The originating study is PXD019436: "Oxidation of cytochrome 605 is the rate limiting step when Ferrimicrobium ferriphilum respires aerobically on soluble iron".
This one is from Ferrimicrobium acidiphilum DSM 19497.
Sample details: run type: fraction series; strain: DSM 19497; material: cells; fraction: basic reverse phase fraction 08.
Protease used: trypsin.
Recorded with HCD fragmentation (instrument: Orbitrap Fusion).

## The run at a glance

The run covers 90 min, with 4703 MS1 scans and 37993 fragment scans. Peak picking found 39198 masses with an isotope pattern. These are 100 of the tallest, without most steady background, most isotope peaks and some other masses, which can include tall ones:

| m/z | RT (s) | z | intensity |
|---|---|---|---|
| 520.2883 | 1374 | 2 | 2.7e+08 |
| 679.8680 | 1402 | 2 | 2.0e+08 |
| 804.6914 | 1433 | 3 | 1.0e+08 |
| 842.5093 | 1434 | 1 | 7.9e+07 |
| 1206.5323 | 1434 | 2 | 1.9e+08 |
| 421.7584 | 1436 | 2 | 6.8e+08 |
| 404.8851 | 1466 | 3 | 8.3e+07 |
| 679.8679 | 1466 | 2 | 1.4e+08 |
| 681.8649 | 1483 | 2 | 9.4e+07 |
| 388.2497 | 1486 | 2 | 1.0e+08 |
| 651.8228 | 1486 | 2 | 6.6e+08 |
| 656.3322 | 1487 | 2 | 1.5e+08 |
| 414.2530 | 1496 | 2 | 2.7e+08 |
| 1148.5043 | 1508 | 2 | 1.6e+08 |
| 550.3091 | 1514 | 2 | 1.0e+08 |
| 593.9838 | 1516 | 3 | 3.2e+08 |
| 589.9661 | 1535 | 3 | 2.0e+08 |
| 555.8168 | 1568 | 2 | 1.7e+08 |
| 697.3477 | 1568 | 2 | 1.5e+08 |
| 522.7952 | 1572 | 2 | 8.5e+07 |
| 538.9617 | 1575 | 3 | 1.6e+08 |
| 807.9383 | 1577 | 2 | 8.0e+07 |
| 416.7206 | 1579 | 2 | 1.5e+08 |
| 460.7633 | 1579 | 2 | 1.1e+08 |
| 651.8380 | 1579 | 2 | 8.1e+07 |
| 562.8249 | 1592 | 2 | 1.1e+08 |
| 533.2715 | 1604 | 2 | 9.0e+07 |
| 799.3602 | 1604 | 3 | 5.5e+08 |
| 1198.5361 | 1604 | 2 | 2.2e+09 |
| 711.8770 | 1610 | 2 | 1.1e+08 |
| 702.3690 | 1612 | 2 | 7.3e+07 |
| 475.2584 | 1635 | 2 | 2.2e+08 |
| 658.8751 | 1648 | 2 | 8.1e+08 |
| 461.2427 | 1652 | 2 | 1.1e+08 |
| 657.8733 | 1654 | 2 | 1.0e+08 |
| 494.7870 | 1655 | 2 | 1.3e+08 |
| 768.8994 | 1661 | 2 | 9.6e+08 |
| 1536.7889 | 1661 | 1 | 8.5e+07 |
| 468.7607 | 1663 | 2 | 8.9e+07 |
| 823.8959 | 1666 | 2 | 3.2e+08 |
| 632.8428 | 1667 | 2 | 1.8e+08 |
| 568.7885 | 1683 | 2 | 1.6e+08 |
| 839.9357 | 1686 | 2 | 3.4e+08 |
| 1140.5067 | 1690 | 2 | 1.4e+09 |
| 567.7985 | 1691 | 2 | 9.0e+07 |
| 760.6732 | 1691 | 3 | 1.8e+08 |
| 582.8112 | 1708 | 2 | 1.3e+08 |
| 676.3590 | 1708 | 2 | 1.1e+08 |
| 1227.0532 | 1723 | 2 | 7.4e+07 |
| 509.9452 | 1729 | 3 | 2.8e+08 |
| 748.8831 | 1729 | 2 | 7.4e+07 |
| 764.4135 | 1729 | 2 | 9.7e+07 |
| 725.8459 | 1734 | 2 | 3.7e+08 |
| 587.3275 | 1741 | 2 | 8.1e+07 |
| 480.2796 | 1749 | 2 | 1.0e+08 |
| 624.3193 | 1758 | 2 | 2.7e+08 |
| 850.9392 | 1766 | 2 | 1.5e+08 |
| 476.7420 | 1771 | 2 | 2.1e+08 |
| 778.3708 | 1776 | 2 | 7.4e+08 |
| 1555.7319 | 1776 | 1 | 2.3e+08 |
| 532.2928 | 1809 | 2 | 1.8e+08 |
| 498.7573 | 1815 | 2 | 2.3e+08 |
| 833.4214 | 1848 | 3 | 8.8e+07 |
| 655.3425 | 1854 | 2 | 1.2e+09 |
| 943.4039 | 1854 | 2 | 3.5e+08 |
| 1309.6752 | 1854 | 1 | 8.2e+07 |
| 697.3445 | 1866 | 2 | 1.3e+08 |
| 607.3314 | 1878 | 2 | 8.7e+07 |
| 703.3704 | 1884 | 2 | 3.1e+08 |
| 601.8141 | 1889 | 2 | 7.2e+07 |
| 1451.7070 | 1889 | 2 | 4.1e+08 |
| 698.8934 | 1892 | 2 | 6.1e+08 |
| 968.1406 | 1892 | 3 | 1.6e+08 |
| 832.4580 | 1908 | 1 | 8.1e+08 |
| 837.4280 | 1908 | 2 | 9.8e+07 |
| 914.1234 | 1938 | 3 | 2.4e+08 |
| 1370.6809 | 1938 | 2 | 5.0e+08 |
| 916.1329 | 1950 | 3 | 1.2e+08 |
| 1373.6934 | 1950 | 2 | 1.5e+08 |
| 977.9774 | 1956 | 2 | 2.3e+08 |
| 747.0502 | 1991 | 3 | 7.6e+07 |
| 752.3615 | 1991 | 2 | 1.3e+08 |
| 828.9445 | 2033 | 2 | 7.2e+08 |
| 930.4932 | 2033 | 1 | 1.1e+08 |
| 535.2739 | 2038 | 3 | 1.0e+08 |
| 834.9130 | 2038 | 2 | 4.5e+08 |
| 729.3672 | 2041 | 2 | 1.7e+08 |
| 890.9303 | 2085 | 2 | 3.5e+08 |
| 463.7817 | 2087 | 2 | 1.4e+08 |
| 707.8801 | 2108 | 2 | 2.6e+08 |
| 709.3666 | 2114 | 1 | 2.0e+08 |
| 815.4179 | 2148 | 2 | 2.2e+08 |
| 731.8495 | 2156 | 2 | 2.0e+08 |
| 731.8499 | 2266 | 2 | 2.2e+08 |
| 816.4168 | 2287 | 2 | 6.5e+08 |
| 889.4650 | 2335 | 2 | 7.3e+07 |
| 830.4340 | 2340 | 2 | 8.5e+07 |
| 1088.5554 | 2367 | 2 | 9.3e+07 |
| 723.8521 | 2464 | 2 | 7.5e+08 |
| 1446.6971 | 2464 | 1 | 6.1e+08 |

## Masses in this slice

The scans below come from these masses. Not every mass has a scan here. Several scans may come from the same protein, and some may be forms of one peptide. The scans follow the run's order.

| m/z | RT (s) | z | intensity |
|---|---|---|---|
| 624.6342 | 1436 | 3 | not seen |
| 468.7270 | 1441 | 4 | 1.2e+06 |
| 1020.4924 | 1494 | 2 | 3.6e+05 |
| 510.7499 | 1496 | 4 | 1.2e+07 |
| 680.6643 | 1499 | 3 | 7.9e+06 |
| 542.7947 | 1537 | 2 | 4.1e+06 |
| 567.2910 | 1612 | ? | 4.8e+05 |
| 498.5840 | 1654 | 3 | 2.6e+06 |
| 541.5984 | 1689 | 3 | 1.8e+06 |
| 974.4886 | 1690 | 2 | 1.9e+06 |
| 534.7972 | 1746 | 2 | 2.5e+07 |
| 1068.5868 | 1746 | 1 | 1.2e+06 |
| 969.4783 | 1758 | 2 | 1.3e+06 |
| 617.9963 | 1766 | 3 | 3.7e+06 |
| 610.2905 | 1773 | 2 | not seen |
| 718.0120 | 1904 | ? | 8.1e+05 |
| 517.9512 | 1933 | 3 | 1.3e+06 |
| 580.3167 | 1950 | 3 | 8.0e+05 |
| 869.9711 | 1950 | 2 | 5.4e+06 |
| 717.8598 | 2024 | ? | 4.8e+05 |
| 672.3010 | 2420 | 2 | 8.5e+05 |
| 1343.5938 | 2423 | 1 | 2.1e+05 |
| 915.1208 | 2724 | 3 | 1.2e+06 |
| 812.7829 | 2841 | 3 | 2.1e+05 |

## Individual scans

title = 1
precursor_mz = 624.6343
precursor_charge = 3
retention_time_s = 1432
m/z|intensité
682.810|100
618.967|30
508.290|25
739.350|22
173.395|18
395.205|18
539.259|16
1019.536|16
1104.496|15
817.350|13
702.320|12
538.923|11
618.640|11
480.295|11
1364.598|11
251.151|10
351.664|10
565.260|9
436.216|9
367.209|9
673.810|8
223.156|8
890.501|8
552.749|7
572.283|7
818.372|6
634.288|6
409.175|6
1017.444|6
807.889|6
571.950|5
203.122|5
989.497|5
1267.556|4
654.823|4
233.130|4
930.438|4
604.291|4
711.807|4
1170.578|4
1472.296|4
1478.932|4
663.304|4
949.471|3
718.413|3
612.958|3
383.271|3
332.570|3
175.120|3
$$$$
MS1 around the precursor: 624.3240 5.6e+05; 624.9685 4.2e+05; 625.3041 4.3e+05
Fragment annotation: y1 (175.12), y4 (436.22), y5 (565.26), y6 (702.32), y6^2 (351.66), y7 (817.35), y7^2 (409.18), y8 (930.44), y9 (1017.44), y10 (1104.50), y10^2 (552.75), y11 (1267.56), y11^2 (634.29), y12 (1364.60), y12^2 (682.81), y13^2 (739.35), y14^2 (807.89), y14^3 (538.92), y15^3 (571.95), b4 (395.21), b5 (508.29), b11 (1170.58), y12-H2O^2 (673.81), a4 (367.21), a5 (480.30), precursor-H2O^3 (618.64), precursor-NH3^3 (618.97), internal HI-CO (223.16), internal HI (251.15), internal PYSSLD (663.30), y14^3 M+1 (539.26), y15^3 M+1 (572.28)
Proposed peptides:
  GTVHIPYSSLDHESSSR - 99%
Protein: cysteine-S-conjugate beta-lyase (patB, A0A0D8FX10)

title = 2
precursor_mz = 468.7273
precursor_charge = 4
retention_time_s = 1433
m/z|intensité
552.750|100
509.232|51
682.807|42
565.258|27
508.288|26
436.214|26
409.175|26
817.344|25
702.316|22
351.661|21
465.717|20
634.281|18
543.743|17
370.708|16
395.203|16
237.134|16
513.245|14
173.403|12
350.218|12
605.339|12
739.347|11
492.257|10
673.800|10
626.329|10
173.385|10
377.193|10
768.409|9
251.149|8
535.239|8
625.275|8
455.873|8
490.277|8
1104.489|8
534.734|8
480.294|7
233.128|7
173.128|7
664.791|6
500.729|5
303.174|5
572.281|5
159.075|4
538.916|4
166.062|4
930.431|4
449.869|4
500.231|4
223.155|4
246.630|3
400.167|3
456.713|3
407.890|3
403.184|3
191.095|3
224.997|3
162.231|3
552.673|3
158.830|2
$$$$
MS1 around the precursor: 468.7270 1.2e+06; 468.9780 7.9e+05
The same neutral mass as scan 1, at another charge and at about the same time. The peaks in common include that scan's y7^2, y8, y10, y10^2, y11^2, y12^2, y13^2 and y14^3.
Fragment annotation: y4 (436.21), y5 (565.26), y6 (702.32), y6^2 (351.66), y7 (817.34), y7^2 (409.18), y8 (930.43), y8^2 (465.72), y9^2 (509.23), y10 (1104.49), y10^2 (552.75), y11^2 (634.28), y12^2 (682.81), y13^2 (739.35), y14^3 (538.92), b2 (159.08), b4 (395.20), b5 (508.29), b6 (605.34), b6^2 (303.17), b7 (768.41), y7-H2O^2 (400.17), y8-H2O^2 (456.71), y9-H2O^2 (500.23), y10-H2O^2 (543.74), y11-H2O^2 (625.28), y12-H2O^2 (673.80), b4-H2O (377.19), b5-H2O (490.28), a5 (480.29), internal HI-CO (223.16), internal VH (237.13), internal HI (251.15), internal VHI (350.22), internal SSLD (403.18)
Proposed peptides:
  GTVHIPYSSLDHESSSR - 99%
Protein: cysteine-S-conjugate beta-lyase (patB, A0A0D8FX10)

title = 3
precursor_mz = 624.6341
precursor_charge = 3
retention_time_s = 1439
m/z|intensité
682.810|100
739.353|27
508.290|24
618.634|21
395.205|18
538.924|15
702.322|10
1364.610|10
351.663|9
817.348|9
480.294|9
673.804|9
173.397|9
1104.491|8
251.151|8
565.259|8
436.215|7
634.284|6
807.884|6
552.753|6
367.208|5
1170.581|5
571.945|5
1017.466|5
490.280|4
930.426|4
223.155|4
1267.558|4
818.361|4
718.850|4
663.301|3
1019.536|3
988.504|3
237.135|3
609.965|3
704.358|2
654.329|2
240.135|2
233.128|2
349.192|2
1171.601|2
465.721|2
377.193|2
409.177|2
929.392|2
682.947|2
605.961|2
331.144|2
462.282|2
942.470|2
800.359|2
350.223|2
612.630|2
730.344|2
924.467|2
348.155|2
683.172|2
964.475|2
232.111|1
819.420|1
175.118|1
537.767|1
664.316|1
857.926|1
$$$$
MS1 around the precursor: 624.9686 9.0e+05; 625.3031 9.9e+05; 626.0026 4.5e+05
The same neutral mass as scan 2, in a different charge state and at about the same time. Recurring here: scan 2's y8, y8^2, y10, y10^2, y11^2, y12^2, y13^2 and y14^3.
Fragment annotation: y1 (175.12), y4 (436.22), y5 (565.26), y6 (702.32), y6^2 (351.66), y7 (817.35), y7^2 (409.18), y8 (930.43), y8^2 (465.72), y9 (1017.47), y10 (1104.49), y10^2 (552.75), y11 (1267.56), y11^2 (634.28), y12 (1364.61), y12^2 (682.81), y13^2 (739.35), y14^2 (807.88), y14^3 (538.92), y15^3 (571.95), b4 (395.21), b5 (508.29), b9 (942.47), b11 (1170.58), b12^2 (654.33), b13^2 (718.85), y12-H2O^2 (673.80), y13-H2O^2 (730.34), b3-H2O (240.14), b4-H2O (377.19), b5-H2O (490.28), b9-H2O (924.47), a4 (367.21), a5 (480.29), precursor-H2O^3 (618.63), internal HI-CO (223.16), internal VH (237.14), internal HI (251.15), internal PYS (348.16), internal VHI (350.22), internal PYSSLD (663.30)
Proposed peptides:
  GTVHIPYSSLDHESSSR - 99%
Protein: cysteine-S-conjugate beta-lyase (patB, A0A0D8FX10)

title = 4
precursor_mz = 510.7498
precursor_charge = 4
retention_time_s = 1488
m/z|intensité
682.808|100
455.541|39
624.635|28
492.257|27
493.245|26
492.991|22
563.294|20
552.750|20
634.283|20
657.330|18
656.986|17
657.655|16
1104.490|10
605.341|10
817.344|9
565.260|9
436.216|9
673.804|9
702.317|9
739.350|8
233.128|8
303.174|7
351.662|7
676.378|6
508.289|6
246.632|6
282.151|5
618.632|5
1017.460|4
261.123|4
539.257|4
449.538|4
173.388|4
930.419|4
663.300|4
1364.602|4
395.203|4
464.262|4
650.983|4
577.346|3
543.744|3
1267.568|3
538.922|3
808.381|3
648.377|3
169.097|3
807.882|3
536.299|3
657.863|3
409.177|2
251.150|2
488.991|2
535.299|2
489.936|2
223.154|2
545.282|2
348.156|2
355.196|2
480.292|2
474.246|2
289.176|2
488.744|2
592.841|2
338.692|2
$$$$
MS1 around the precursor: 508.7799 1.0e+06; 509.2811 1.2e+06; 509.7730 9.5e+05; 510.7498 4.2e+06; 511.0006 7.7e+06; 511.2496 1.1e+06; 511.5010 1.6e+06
Against scan 1, the neutral mass is about 168.09 Da heavier. Recurring here: that scan's y10^2, y11, y11^2, y12, y12^2, y13^2, y14^2 and y14^3. Moved by the same mass: scan 1's b4 to 563.29 (b6 here), b5 to 676.38 (b7 here).
Fragment annotation: y4 (436.22), y5 (565.26), y6 (702.32), y6^2 (351.66), y7 (817.34), y7^2 (409.18), y9 (1017.46), y10 (1104.49), y10^2 (552.75), y11 (1267.57), y11^2 (634.28), y12 (1364.60), y12^2 (682.81), y12^3 (455.54), y13^2 (739.35), y14^2 (807.88), y14^3 (538.92), y17^3 (624.64), y18^3 (656.99), y18^4 (492.99), b2 (169.10), b6 (563.29), b6^2 (282.15), b7 (676.38), b7^2 (338.69), y10-H2O^2 (543.74), y12-H2O^2 (673.80), b6-H2O (545.28), a6 (535.30), internal HI-CO (223.15), internal PY-CO (233.13), internal HI (251.15), internal PY (261.12), internal PYS (348.16), internal PGTV (355.20), internal GTVH (395.20), internal PGTVH (492.26), internal PGTVHI (605.34), internal PYSSLD (663.30), y18^4 M+1 (493.25), y14^3 M+1 (539.26), y14^2 M+1 (808.38)
Proposed peptides:
  APGTVHIPYSSLDHESSSR - 99%
Protein: cysteine-S-conjugate beta-lyase (patB, A0A0D8FX10)

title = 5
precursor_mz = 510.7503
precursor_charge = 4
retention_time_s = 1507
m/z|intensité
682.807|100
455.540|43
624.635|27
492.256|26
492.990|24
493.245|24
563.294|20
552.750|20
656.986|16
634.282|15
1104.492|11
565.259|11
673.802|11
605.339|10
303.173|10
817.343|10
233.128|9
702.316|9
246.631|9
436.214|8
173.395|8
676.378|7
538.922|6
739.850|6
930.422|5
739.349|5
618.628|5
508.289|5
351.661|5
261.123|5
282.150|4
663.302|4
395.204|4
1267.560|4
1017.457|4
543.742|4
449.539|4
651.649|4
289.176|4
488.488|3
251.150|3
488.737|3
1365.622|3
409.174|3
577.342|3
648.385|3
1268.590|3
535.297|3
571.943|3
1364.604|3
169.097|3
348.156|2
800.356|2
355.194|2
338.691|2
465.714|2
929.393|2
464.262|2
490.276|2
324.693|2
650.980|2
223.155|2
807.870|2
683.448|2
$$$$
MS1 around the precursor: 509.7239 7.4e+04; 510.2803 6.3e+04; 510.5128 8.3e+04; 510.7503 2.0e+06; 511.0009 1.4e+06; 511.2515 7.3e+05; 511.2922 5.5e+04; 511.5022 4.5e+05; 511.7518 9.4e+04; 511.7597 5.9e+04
Same precursor as scan 4 and at about the same time. Shared peaks include that scan's y12^2, y12^3, y13^2, y14^2, y14^3, y17^3, y18^3 and y18^4.
Fragment annotation: y4 (436.21), y5 (565.26), y6 (702.32), y6^2 (351.66), y7 (817.34), y7^2 (409.17), y8 (930.42), y8^2 (465.71), y9 (1017.46), y10 (1104.49), y10^2 (552.75), y11 (1267.56), y11^2 (634.28), y12 (1364.60), y12^2 (682.81), y12^3 (455.54), y13^2 (739.35), y14^2 (807.87), y14^3 (538.92), y15^3 (571.94), y17^3 (624.64), y18^3 (656.99), y18^4 (492.99), b2 (169.10), b6 (563.29), b6^2 (282.15), b7 (676.38), b7^2 (338.69), y10-H2O^2 (543.74), y12-H2O^2 (673.80), a6 (535.30), a7 (648.39), internal HI-CO (223.16), internal PY-CO (233.13), internal HI (251.15), internal PY (261.12), internal PYS (348.16), internal GTVH (395.20), internal PGTVH (492.26), internal PGTVHI (605.34), internal PYSSLD (663.30), y18^4 M+1 (493.25), y13^2 M+1 (739.85)
Proposed peptides:
  APGTVHIPYSSLDHESSSR - 99%
Protein: cysteine-S-conjugate beta-lyase (patB, A0A0D8FX10)

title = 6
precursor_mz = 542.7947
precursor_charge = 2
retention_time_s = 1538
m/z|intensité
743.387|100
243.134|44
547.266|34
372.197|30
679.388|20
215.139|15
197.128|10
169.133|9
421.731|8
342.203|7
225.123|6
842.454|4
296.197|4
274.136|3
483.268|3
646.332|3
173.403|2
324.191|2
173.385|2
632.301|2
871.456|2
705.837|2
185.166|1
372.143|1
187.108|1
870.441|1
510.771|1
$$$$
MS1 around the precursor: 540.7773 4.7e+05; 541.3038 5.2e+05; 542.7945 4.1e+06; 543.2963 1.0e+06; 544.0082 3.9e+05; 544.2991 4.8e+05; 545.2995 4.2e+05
Fragment annotation: y4 (547.27), y4^2 (274.14), y5 (646.33), y6 (743.39), y6^2 (372.20), y7 (842.45), y7^2 (421.73), b2 (243.13), b3 (342.20), y4-CH4SO (483.27), y6-CH4SO (679.39), b2-H2O (225.12), b3-H2O (324.19), a2 (215.14), internal VP-CO (169.13), internal VP (197.13), internal VPV (296.20)
Proposed peptides:
  ELVPVPM[Oxidation]QR - 99%
Protein: cysteine-S-conjugate beta-lyase (patB, A0A0D8FX10)

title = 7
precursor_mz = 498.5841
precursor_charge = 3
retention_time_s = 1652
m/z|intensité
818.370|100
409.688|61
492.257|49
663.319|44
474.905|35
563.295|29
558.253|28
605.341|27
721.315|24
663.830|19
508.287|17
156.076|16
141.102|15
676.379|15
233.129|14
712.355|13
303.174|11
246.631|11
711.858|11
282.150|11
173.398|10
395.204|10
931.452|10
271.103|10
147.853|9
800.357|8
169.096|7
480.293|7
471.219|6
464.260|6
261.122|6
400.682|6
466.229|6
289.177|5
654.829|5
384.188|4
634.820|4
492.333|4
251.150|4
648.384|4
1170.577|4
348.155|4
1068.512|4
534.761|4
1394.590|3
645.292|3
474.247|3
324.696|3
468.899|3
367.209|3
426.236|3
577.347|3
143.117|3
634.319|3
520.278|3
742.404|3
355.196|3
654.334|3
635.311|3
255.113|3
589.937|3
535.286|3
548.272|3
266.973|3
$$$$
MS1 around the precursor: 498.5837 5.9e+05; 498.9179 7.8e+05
Relative to scan 4, the neutral mass is about 546.24 Da lighter. The peaks in common include that scan's b2, b6, b6^2 and b7. Moved by the same mass: scan 4's y6 to 156.08 (y1 here), y7 to 271.10 (y2 here), y9 to 471.22 (y4 here), y10 to 558.25 (y5 here), y11 to 721.32 (y6 here).
Fragment annotation: y1 (156.08), y2 (271.10), y3 (384.19), y4 (471.22), y5 (558.25), y6 (721.32), y7 (818.37), y7^2 (409.69), y8 (931.45), y8^2 (466.23), y9 (1068.51), y9^2 (534.76), y11^2 (634.82), y12^2 (663.32), y13^2 (711.86), y13^3 (474.91), b2 (169.10), b5 (426.24), b6 (563.30), b6^2 (282.15), b7 (676.38), y7-H2O (800.36), y7-H2O^2 (400.68), a2 (141.10), a7 (648.38), internal PY-CO (233.13), internal HI (251.15), internal PY (261.12), internal PYS (348.16), internal PGTV (355.20), internal GTVH (395.20), internal PGTVH (492.26), internal PYSSL (548.27), internal PGTVHI (605.34), y13^2 M+1 (712.36)
Proposed peptides:
  APGTVHIPYSSLDH - 99%
Protein: cysteine-S-conjugate beta-lyase (patB, A0A0D8FX10)

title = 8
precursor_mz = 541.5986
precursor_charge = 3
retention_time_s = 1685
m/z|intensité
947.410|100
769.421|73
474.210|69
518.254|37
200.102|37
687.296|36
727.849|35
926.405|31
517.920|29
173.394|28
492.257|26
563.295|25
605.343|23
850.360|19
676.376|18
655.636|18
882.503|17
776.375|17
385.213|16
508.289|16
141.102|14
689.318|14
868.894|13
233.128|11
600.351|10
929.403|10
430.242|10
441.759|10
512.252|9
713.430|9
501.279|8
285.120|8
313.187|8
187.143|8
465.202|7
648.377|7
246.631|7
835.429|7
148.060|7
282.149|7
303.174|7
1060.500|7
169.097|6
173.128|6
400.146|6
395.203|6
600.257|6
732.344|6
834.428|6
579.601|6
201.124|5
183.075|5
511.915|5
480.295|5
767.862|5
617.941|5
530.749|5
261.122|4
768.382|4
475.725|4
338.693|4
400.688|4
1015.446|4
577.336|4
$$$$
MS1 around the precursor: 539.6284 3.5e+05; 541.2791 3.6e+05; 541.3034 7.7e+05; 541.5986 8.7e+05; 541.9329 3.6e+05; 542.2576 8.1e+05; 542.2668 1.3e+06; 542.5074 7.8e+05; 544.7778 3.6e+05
Against scan 7, this peptide measures about 129.04 Da heavier. Shared peaks include that scan's b2, b6, b6^2 and b7. Moved by the same mass: scan 7's y1 to 285.12 (y2 here), y2 to 400.15 (y3 here), y4 to 600.26 (y5 here), y5 to 687.30 (y6 here), y6 to 850.36 (y7 here).
Fragment annotation: y1 (148.06), y2 (285.12), y3 (400.15), y5 (600.26), y6 (687.30), y7 (850.36), y8 (947.41), y8^2 (474.21), y9 (1060.50), y9^2 (530.75), y13^2 (727.85), y14^2 (776.38), y14^3 (517.92), b2 (169.10), b6 (563.30), b6^2 (282.15), b7 (676.38), b7^2 (338.69), y8-H2O (929.40), y8-H2O^2 (465.20), a2 (141.10), internal TV-CO (173.13), internal TV (201.12), internal PY-CO (233.13), internal PY (261.12), internal GTVH (395.20), internal PGTVH (492.26), internal PGTVHI (605.34), y14^3 M+1 (518.25)
Proposed peptides:
  APGTVHIPYSSLDHE - 99%
Protein: cysteine-S-conjugate beta-lyase (patB, A0A0D8FX10)

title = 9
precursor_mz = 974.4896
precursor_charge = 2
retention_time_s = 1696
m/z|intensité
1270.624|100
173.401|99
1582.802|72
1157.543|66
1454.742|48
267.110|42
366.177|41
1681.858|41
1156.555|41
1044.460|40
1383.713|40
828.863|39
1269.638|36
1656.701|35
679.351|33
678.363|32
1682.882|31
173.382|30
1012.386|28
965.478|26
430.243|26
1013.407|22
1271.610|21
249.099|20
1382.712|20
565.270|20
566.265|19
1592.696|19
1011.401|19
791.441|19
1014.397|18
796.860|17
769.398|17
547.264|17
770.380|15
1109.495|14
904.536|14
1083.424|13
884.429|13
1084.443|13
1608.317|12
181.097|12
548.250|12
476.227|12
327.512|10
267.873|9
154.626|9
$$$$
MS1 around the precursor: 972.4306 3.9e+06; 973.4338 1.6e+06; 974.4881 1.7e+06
Fragment annotation: y4 (430.24), y7 (770.38), y8 (884.43), y9 (1044.46), y10 (1157.54), y11 (1270.62), y12 (1383.71), y13 (1454.74), y14 (1582.80), y15 (1681.86), b2 (267.11), b3 (366.18), b5 (565.27), b6 (678.36), b7 (791.44), b8 (904.54), b2-H2O (249.10), b4-H2O (476.23), b5-H2O (547.26), b5-NH3 (548.25), precursor-H2O^2 (965.48)
Proposed peptides:
  EHVQAIILC[Carbamidomethyl]NPQ[Deamidated]NPTGR - 55%
  EHVQAIILC[Carbamidomethyl]NPQN[Deamidated]PTGR - 25%
  EHVQAIILC[Carbamidomethyl]N[Deamidated]PQNPTGR - 20%
The site of the modification is ambiguous.
Protein: cysteine-S-conjugate beta-lyase (patB, A0A0D8FX10)

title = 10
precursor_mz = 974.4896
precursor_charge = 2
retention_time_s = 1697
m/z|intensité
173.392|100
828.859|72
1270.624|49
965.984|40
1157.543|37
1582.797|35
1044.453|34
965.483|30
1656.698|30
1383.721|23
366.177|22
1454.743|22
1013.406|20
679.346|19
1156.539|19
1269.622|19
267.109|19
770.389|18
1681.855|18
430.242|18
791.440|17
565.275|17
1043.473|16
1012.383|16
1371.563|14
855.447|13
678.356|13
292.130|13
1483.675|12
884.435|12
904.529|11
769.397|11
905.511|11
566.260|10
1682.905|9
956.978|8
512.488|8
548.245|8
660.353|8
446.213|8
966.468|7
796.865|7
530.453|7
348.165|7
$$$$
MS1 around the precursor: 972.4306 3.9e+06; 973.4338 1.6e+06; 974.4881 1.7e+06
Fragment annotation: y4 (430.24), y7 (770.39), y8 (884.44), y9 (1044.45), y10 (1157.54), y11 (1270.62), y12 (1383.72), y13 (1454.74), y14 (1582.80), y15 (1681.86), b2 (267.11), b3 (366.18), b5 (565.28), b6 (678.36), b7 (791.44), b8 (904.53), b3-H2O (348.17), b5-NH3 (548.25), b6-H2O (660.35), precursor-H2O^2 (965.48), precursor-NH3^2 (965.98)
Proposed peptides:
  EHVQAIILC[Carbamidomethyl]NPQ[Deamidated]NPTGR - 55%
  EHVQAIILC[Carbamidomethyl]NPQN[Deamidated]PTGR - 20%
  EHVQAIILC[Carbamidomethyl]N[Deamidated]PQNPTGR - 20%
The site of the modification is ambiguous.
Protein: cysteine-S-conjugate beta-lyase (patB, A0A0D8FX10)

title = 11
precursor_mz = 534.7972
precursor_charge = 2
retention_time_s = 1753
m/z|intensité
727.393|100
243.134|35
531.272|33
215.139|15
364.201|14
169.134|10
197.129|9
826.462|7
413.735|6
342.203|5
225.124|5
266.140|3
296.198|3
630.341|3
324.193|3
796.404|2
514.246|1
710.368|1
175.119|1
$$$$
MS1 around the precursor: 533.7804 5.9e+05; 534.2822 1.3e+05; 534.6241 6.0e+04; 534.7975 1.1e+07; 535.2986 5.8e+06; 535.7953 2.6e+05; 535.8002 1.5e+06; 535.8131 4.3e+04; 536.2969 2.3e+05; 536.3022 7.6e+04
Against scan 6, the neutral mass is about 16.00 Da lighter. Shared peaks include scan 6's b2 and b3. Moved by the same mass, divided by the ion's charge: that scan's y4 to 531.27, y4^2 to 266.14, y5 to 630.34, y6 to 727.39, y6^2 to 364.20.
Fragment annotation: y1 (175.12), y4 (531.27), y4^2 (266.14), y5 (630.34), y6 (727.39), y6^2 (364.20), y7 (826.46), y7^2 (413.74), b2 (243.13), b3 (342.20), y4-NH3 (514.25), y6-NH3 (710.37), b2-H2O (225.12), b3-H2O (324.19), a2 (215.14), internal VP-CO (169.13), internal VP (197.13), internal VPV (296.20)
Proposed peptides:
  ELVPVPMQR - 99%
Protein: cysteine-S-conjugate beta-lyase (patB, A0A0D8FX10)

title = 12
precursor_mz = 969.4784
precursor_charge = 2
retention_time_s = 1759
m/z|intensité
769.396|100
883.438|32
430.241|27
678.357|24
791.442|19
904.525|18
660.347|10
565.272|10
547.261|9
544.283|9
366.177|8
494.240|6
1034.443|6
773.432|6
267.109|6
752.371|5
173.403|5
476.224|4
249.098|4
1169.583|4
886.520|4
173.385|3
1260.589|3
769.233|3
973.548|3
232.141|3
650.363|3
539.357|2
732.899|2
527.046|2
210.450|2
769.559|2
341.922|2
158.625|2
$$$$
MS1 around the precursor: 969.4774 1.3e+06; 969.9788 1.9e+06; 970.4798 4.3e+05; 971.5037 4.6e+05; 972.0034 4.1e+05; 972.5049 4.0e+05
Fragment annotation: y2 (232.14), y4 (430.24), y5 (544.28), y7 (769.40), y8 (883.44), y11 (1260.59), b2 (267.11), b3 (366.18), b4 (494.24), b5 (565.27), b6 (678.36), b7 (791.44), b8 (904.53), y7-NH3 (752.37), b2-H2O (249.10), b4-H2O (476.22), b5-H2O (547.26), b6-H2O (660.35), b7-H2O (773.43), b8-H2O (886.52), a6 (650.36)
Proposed peptides:
  EHVQAIILC[Trioxidation]NPQNPTGR - 90%
Protein: cysteine-S-conjugate beta-lyase (patB, A0A0D8FX10)

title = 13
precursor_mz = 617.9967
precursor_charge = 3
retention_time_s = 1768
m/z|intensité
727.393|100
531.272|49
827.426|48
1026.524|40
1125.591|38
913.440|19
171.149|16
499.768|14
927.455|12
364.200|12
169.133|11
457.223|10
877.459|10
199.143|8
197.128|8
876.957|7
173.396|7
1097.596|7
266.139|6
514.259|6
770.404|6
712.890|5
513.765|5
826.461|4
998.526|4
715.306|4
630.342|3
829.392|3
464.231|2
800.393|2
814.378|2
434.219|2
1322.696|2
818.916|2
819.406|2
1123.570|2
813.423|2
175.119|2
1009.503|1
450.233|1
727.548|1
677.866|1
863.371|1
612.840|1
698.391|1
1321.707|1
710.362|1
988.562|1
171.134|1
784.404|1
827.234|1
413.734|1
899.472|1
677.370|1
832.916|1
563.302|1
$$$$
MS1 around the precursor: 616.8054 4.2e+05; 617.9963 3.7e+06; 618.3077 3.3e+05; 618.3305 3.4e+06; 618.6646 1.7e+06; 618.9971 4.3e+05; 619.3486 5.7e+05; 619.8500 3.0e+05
Relative to scan 11, this peptide measures about 783.39 Da heavier. The peaks in common include that scan's y1, y4, y4^2, y5, y6, y6^2, y7 and y7^2. Moved by the same mass: that scan's b2 to 1026.52 (b9 here), b3 to 1125.59 (b10 here).
Fragment annotation: y1 (175.12), y3 (434.22), y4 (531.27), y4^2 (266.14), y5 (630.34), y6 (727.39), y6^2 (364.20), y7 (826.46), y7^2 (413.73), y11^2 (677.37), y12^2 (712.89), y13^2 (770.40), y14^2 (827.43), y15^2 (876.96), b2 (199.14), b8 (913.44), b8^2 (457.22), b9 (1026.52), b9^2 (513.77), b10 (1125.59), b10^2 (563.30), b12 (1321.71), y6-NH3 (710.36), y14-NH3^2 (818.92), b9-NH3 (1009.50), a2 (171.15), a9 (998.53), a10 (1097.60), internal VP-CO (169.13), internal VP (197.13), y11^2 M+1 (677.87), y15^2 M+1 (877.46)
Proposed peptides:
  VVNDAERELVPVPMQR - 99%
Protein: cysteine-S-conjugate beta-lyase (patB, A0A0D8FX10)

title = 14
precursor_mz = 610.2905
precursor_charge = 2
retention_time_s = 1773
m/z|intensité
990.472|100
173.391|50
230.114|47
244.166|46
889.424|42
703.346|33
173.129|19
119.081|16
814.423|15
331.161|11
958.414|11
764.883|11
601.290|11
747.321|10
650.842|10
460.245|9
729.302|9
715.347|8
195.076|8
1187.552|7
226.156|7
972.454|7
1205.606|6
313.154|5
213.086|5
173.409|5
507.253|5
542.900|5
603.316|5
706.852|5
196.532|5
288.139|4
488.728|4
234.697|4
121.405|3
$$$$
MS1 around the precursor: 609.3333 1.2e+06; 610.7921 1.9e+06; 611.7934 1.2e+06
Fragment annotation: y2 (244.17), y4 (460.25), y6 (703.35), y7 (889.42), y8 (990.47), b2 (230.11), b3 (331.16), y2-H2O (226.16), y8-H2O (972.45), b2-NH3 (213.09), b3-H2O (313.15), b8-H2O (958.41), precursor-H2O^2 (601.29)
Proposed peptides:
  TQTWGWTDPK - 99%
Protein: Multidrug resistance protein Stp (stp1, A0A0D8FU50)

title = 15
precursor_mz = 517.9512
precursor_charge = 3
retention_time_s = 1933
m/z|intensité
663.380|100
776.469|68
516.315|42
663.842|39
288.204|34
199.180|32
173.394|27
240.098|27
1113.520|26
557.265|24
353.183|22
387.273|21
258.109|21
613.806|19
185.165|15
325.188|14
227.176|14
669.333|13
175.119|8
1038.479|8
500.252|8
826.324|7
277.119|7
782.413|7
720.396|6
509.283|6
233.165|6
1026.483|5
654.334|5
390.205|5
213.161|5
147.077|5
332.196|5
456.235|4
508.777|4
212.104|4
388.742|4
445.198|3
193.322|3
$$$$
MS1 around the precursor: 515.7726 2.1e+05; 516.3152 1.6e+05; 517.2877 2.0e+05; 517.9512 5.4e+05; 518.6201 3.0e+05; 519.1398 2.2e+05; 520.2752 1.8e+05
Fragment annotation: y1 (175.12), y2 (288.20), y5 (669.33), y6 (782.41), y7^2 (456.24), y8 (1026.48), y9 (1113.52), y9^2 (557.27), y10^2 (613.81), b2 (227.18), y11-H2O^2 (654.33), a2 (199.18)
Proposed peptides:
  LIVISDEIHQ[Deamidated]DLR - 95%
Protein: cysteine-S-conjugate beta-lyase (patB, A0A0D8FX10)

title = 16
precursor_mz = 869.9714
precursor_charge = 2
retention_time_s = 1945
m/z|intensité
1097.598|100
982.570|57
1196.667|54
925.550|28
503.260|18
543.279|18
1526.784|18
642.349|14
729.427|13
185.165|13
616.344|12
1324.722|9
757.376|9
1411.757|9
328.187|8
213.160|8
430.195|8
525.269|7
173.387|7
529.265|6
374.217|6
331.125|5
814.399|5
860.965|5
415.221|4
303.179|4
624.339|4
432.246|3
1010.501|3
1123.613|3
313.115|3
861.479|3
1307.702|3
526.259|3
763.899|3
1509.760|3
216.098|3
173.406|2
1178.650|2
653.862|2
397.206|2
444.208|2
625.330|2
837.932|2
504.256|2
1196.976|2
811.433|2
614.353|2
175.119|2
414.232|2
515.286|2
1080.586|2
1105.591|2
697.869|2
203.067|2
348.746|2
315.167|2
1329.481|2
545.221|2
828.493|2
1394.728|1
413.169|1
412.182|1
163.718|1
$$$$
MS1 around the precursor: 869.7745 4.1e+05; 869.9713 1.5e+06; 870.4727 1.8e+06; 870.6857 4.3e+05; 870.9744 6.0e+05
Fragment annotation: y1 (175.12), y3 (303.18), y4 (374.22), y5 (503.26), y6 (616.34), y7 (729.43), y8 (828.49), y9 (925.55), y10 (982.57), y11 (1097.60), y12 (1196.67), y13 (1324.72), y14 (1411.76), y15 (1526.78), y15^2 (763.90), b2 (213.16), b3 (328.19), b4 (415.22), b5 (543.28), b6 (642.35), b7 (757.38), b8 (814.40), b11 (1123.61), y12-H2O (1178.65), y13-NH3 (1307.70), y13-H2O^2 (653.86), y14-NH3 (1394.73), y14-NH3^2 (697.87), y15-NH3 (1509.76), y16-H2O^2 (811.43), b4-H2O (397.21), b5-H2O (525.27), b5-NH3 (526.26), b6-H2O (624.34), b11-H2O (1105.59), a2 (185.17), a5 (515.29), a6 (614.35), precursor-H2O^2 (860.97), internal DS (203.07), internal SQ (216.10), internal DSQ-H2O (313.12), internal SQV (315.17), internal DSQ (331.13), internal DSQV (430.20), internal IDSQ (444.21)
Proposed peptides:
  VIDSQVDGPVLIEAGAR - 99%
Protein: Glucose-1-phosphate thymidylyltransferase (rmlA, A0A0D8FY68)

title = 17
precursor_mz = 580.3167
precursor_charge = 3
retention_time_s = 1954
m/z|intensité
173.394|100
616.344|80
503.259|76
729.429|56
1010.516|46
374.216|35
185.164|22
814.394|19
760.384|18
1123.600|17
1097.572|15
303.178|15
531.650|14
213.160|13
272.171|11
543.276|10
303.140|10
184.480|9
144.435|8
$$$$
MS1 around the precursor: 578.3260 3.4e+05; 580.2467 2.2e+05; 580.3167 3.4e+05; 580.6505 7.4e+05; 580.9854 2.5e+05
The same neutral mass as scan 16, at another charge and at about the same time. The peaks in common include that scan's b5, b8, b11, y3, y4, y5, y6 and y7.
Fragment annotation: y3 (303.18), y4 (374.22), y5 (503.26), y6 (616.34), y7 (729.43), b2 (213.16), b5 (543.28), b8 (814.39), b10 (1010.52), b11 (1123.60), a2 (185.16)
Proposed peptides:
  VIDSQVDGPVLIEAGAR - 99%
Protein: Glucose-1-phosphate thymidylyltransferase (rmlA, A0A0D8FY68)

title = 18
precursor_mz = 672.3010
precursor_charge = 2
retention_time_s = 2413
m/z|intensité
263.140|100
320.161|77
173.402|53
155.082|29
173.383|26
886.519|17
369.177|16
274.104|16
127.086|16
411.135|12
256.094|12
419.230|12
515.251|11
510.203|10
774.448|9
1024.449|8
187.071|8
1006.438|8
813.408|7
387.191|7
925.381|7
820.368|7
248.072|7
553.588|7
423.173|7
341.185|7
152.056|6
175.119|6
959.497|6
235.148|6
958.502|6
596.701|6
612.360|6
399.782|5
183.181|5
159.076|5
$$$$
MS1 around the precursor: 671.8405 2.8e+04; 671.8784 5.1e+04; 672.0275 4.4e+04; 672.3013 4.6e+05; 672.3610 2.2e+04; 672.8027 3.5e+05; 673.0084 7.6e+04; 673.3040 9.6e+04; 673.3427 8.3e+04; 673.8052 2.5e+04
Fragment annotation: y2 (263.14), y3 (320.16), y4 (419.23), b2 (187.07), b3 (274.10), b4 (387.19), b5 (515.25), b8 (925.38), b9 (1024.45), b3-H2O (256.09), b4-H2O (369.18), b9-H2O (1006.44), a2 (159.08), internal GP-CO (127.09), internal GP (155.08), internal SC[Carbamidomethyl] (248.07), internal SC[Carbamidomethyl]Y (411.14), internal C[Carbamidomethyl]YV (423.17), internal SC[Carbamidomethyl]YV (510.20)
Proposed peptides:
  DASLQSC[Carbamidomethyl]YVGPF - 99%
Protein: Glucose-1-phosphate thymidylyltransferase (rmlA, A0A0D8FY68)

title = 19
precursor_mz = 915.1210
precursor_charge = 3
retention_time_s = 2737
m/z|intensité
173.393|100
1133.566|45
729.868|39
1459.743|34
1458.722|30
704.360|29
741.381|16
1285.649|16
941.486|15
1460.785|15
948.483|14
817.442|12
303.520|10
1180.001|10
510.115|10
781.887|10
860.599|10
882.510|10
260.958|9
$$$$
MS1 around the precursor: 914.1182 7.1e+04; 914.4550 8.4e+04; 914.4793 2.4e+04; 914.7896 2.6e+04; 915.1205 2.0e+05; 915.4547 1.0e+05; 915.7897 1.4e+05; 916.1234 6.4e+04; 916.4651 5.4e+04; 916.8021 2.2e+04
Fragment annotation: no assignments
Proposed peptides: no confident match

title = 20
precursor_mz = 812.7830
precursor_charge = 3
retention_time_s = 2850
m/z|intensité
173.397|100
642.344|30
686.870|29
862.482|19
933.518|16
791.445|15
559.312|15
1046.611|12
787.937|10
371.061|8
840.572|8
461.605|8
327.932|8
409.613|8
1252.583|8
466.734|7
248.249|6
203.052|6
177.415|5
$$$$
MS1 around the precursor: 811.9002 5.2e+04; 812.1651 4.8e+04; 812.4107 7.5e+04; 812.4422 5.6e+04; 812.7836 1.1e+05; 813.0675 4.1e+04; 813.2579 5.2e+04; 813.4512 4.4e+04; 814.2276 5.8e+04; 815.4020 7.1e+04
Fragment annotation: y7 (791.45), y8 (862.48), y9 (933.52), y10 (1046.61)
Proposed peptides:
  VPMNTVPPPALTTALAAFATTPVR - 60%
  something unlisted - 40%
Protein: Uncharacterized protein (FEAC_12810, A0A0D8FV17), if the peptide is right

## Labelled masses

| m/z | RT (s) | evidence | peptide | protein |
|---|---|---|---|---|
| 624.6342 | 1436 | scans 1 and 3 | GTVHIPYSSLDHESSSR | patB |
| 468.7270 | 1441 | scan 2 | GTVHIPYSSLDHESSSR | patB |
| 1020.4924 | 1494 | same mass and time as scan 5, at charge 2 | APGTVHIPYSSLDHESSSR | patB |
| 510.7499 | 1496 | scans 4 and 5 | APGTVHIPYSSLDHESSSR | patB |
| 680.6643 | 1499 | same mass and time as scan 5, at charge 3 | APGTVHIPYSSLDHESSSR | patB |
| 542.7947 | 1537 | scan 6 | ELVPVPM[Oxidation]QR | patB |
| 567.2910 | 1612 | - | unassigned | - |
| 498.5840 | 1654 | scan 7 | APGTVHIPYSSLDH | patB |
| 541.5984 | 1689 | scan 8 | APGTVHIPYSSLDHE | patB |
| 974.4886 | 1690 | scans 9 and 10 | EHVQAIILC[Carbamidomethyl]NPQ[Deamidated]NPTGR (site uncertain) | patB |
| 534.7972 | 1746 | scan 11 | ELVPVPMQR | patB |
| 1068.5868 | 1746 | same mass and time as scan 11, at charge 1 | ELVPVPMQR | patB |
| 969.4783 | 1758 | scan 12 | EHVQAIILC[Trioxidation]NPQNPTGR | patB |
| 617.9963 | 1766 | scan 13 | VVNDAERELVPVPMQR | patB |
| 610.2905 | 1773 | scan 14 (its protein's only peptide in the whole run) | TQTWGWTDPK | stp1 (rests on one peptide) |
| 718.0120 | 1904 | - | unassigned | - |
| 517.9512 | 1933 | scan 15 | LIVISDEIHQ[Deamidated]DLR | patB |
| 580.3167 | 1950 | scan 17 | VIDSQVDGPVLIEAGAR | rmlA |
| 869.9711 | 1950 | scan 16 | VIDSQVDGPVLIEAGAR | rmlA |
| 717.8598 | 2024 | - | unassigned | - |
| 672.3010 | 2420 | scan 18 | DASLQSC[Carbamidomethyl]YVGPF | rmlA |
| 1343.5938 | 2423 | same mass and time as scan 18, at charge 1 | DASLQSC[Carbamidomethyl]YVGPF | rmlA |
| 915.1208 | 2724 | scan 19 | unassigned | - |
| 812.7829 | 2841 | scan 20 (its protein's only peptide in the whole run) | VPMNTVPPPALTTALAAFATTPVR (uncertain) | Uncharacterized protein (A0A0D8FV17), if the peptide is right (rests on one peptide) |

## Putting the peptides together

- Scans 1, 2, 3, 4, 5, 6, 7, 8, 9, 10, 11, 12, 13 and 15: 8 peptides of cysteine-S-conjugate beta-lyase (patB, A0A0D8FX10). These scans cover residues 127-142, 161-177 and 196-227 of its 389 residues.
- Scans 16, 17 and 18: 2 peptides of Glucose-1-phosphate thymidylyltransferase (rmlA, A0A0D8FY68). These scans cover residues 248-264 and 279-290 of its 355 residues.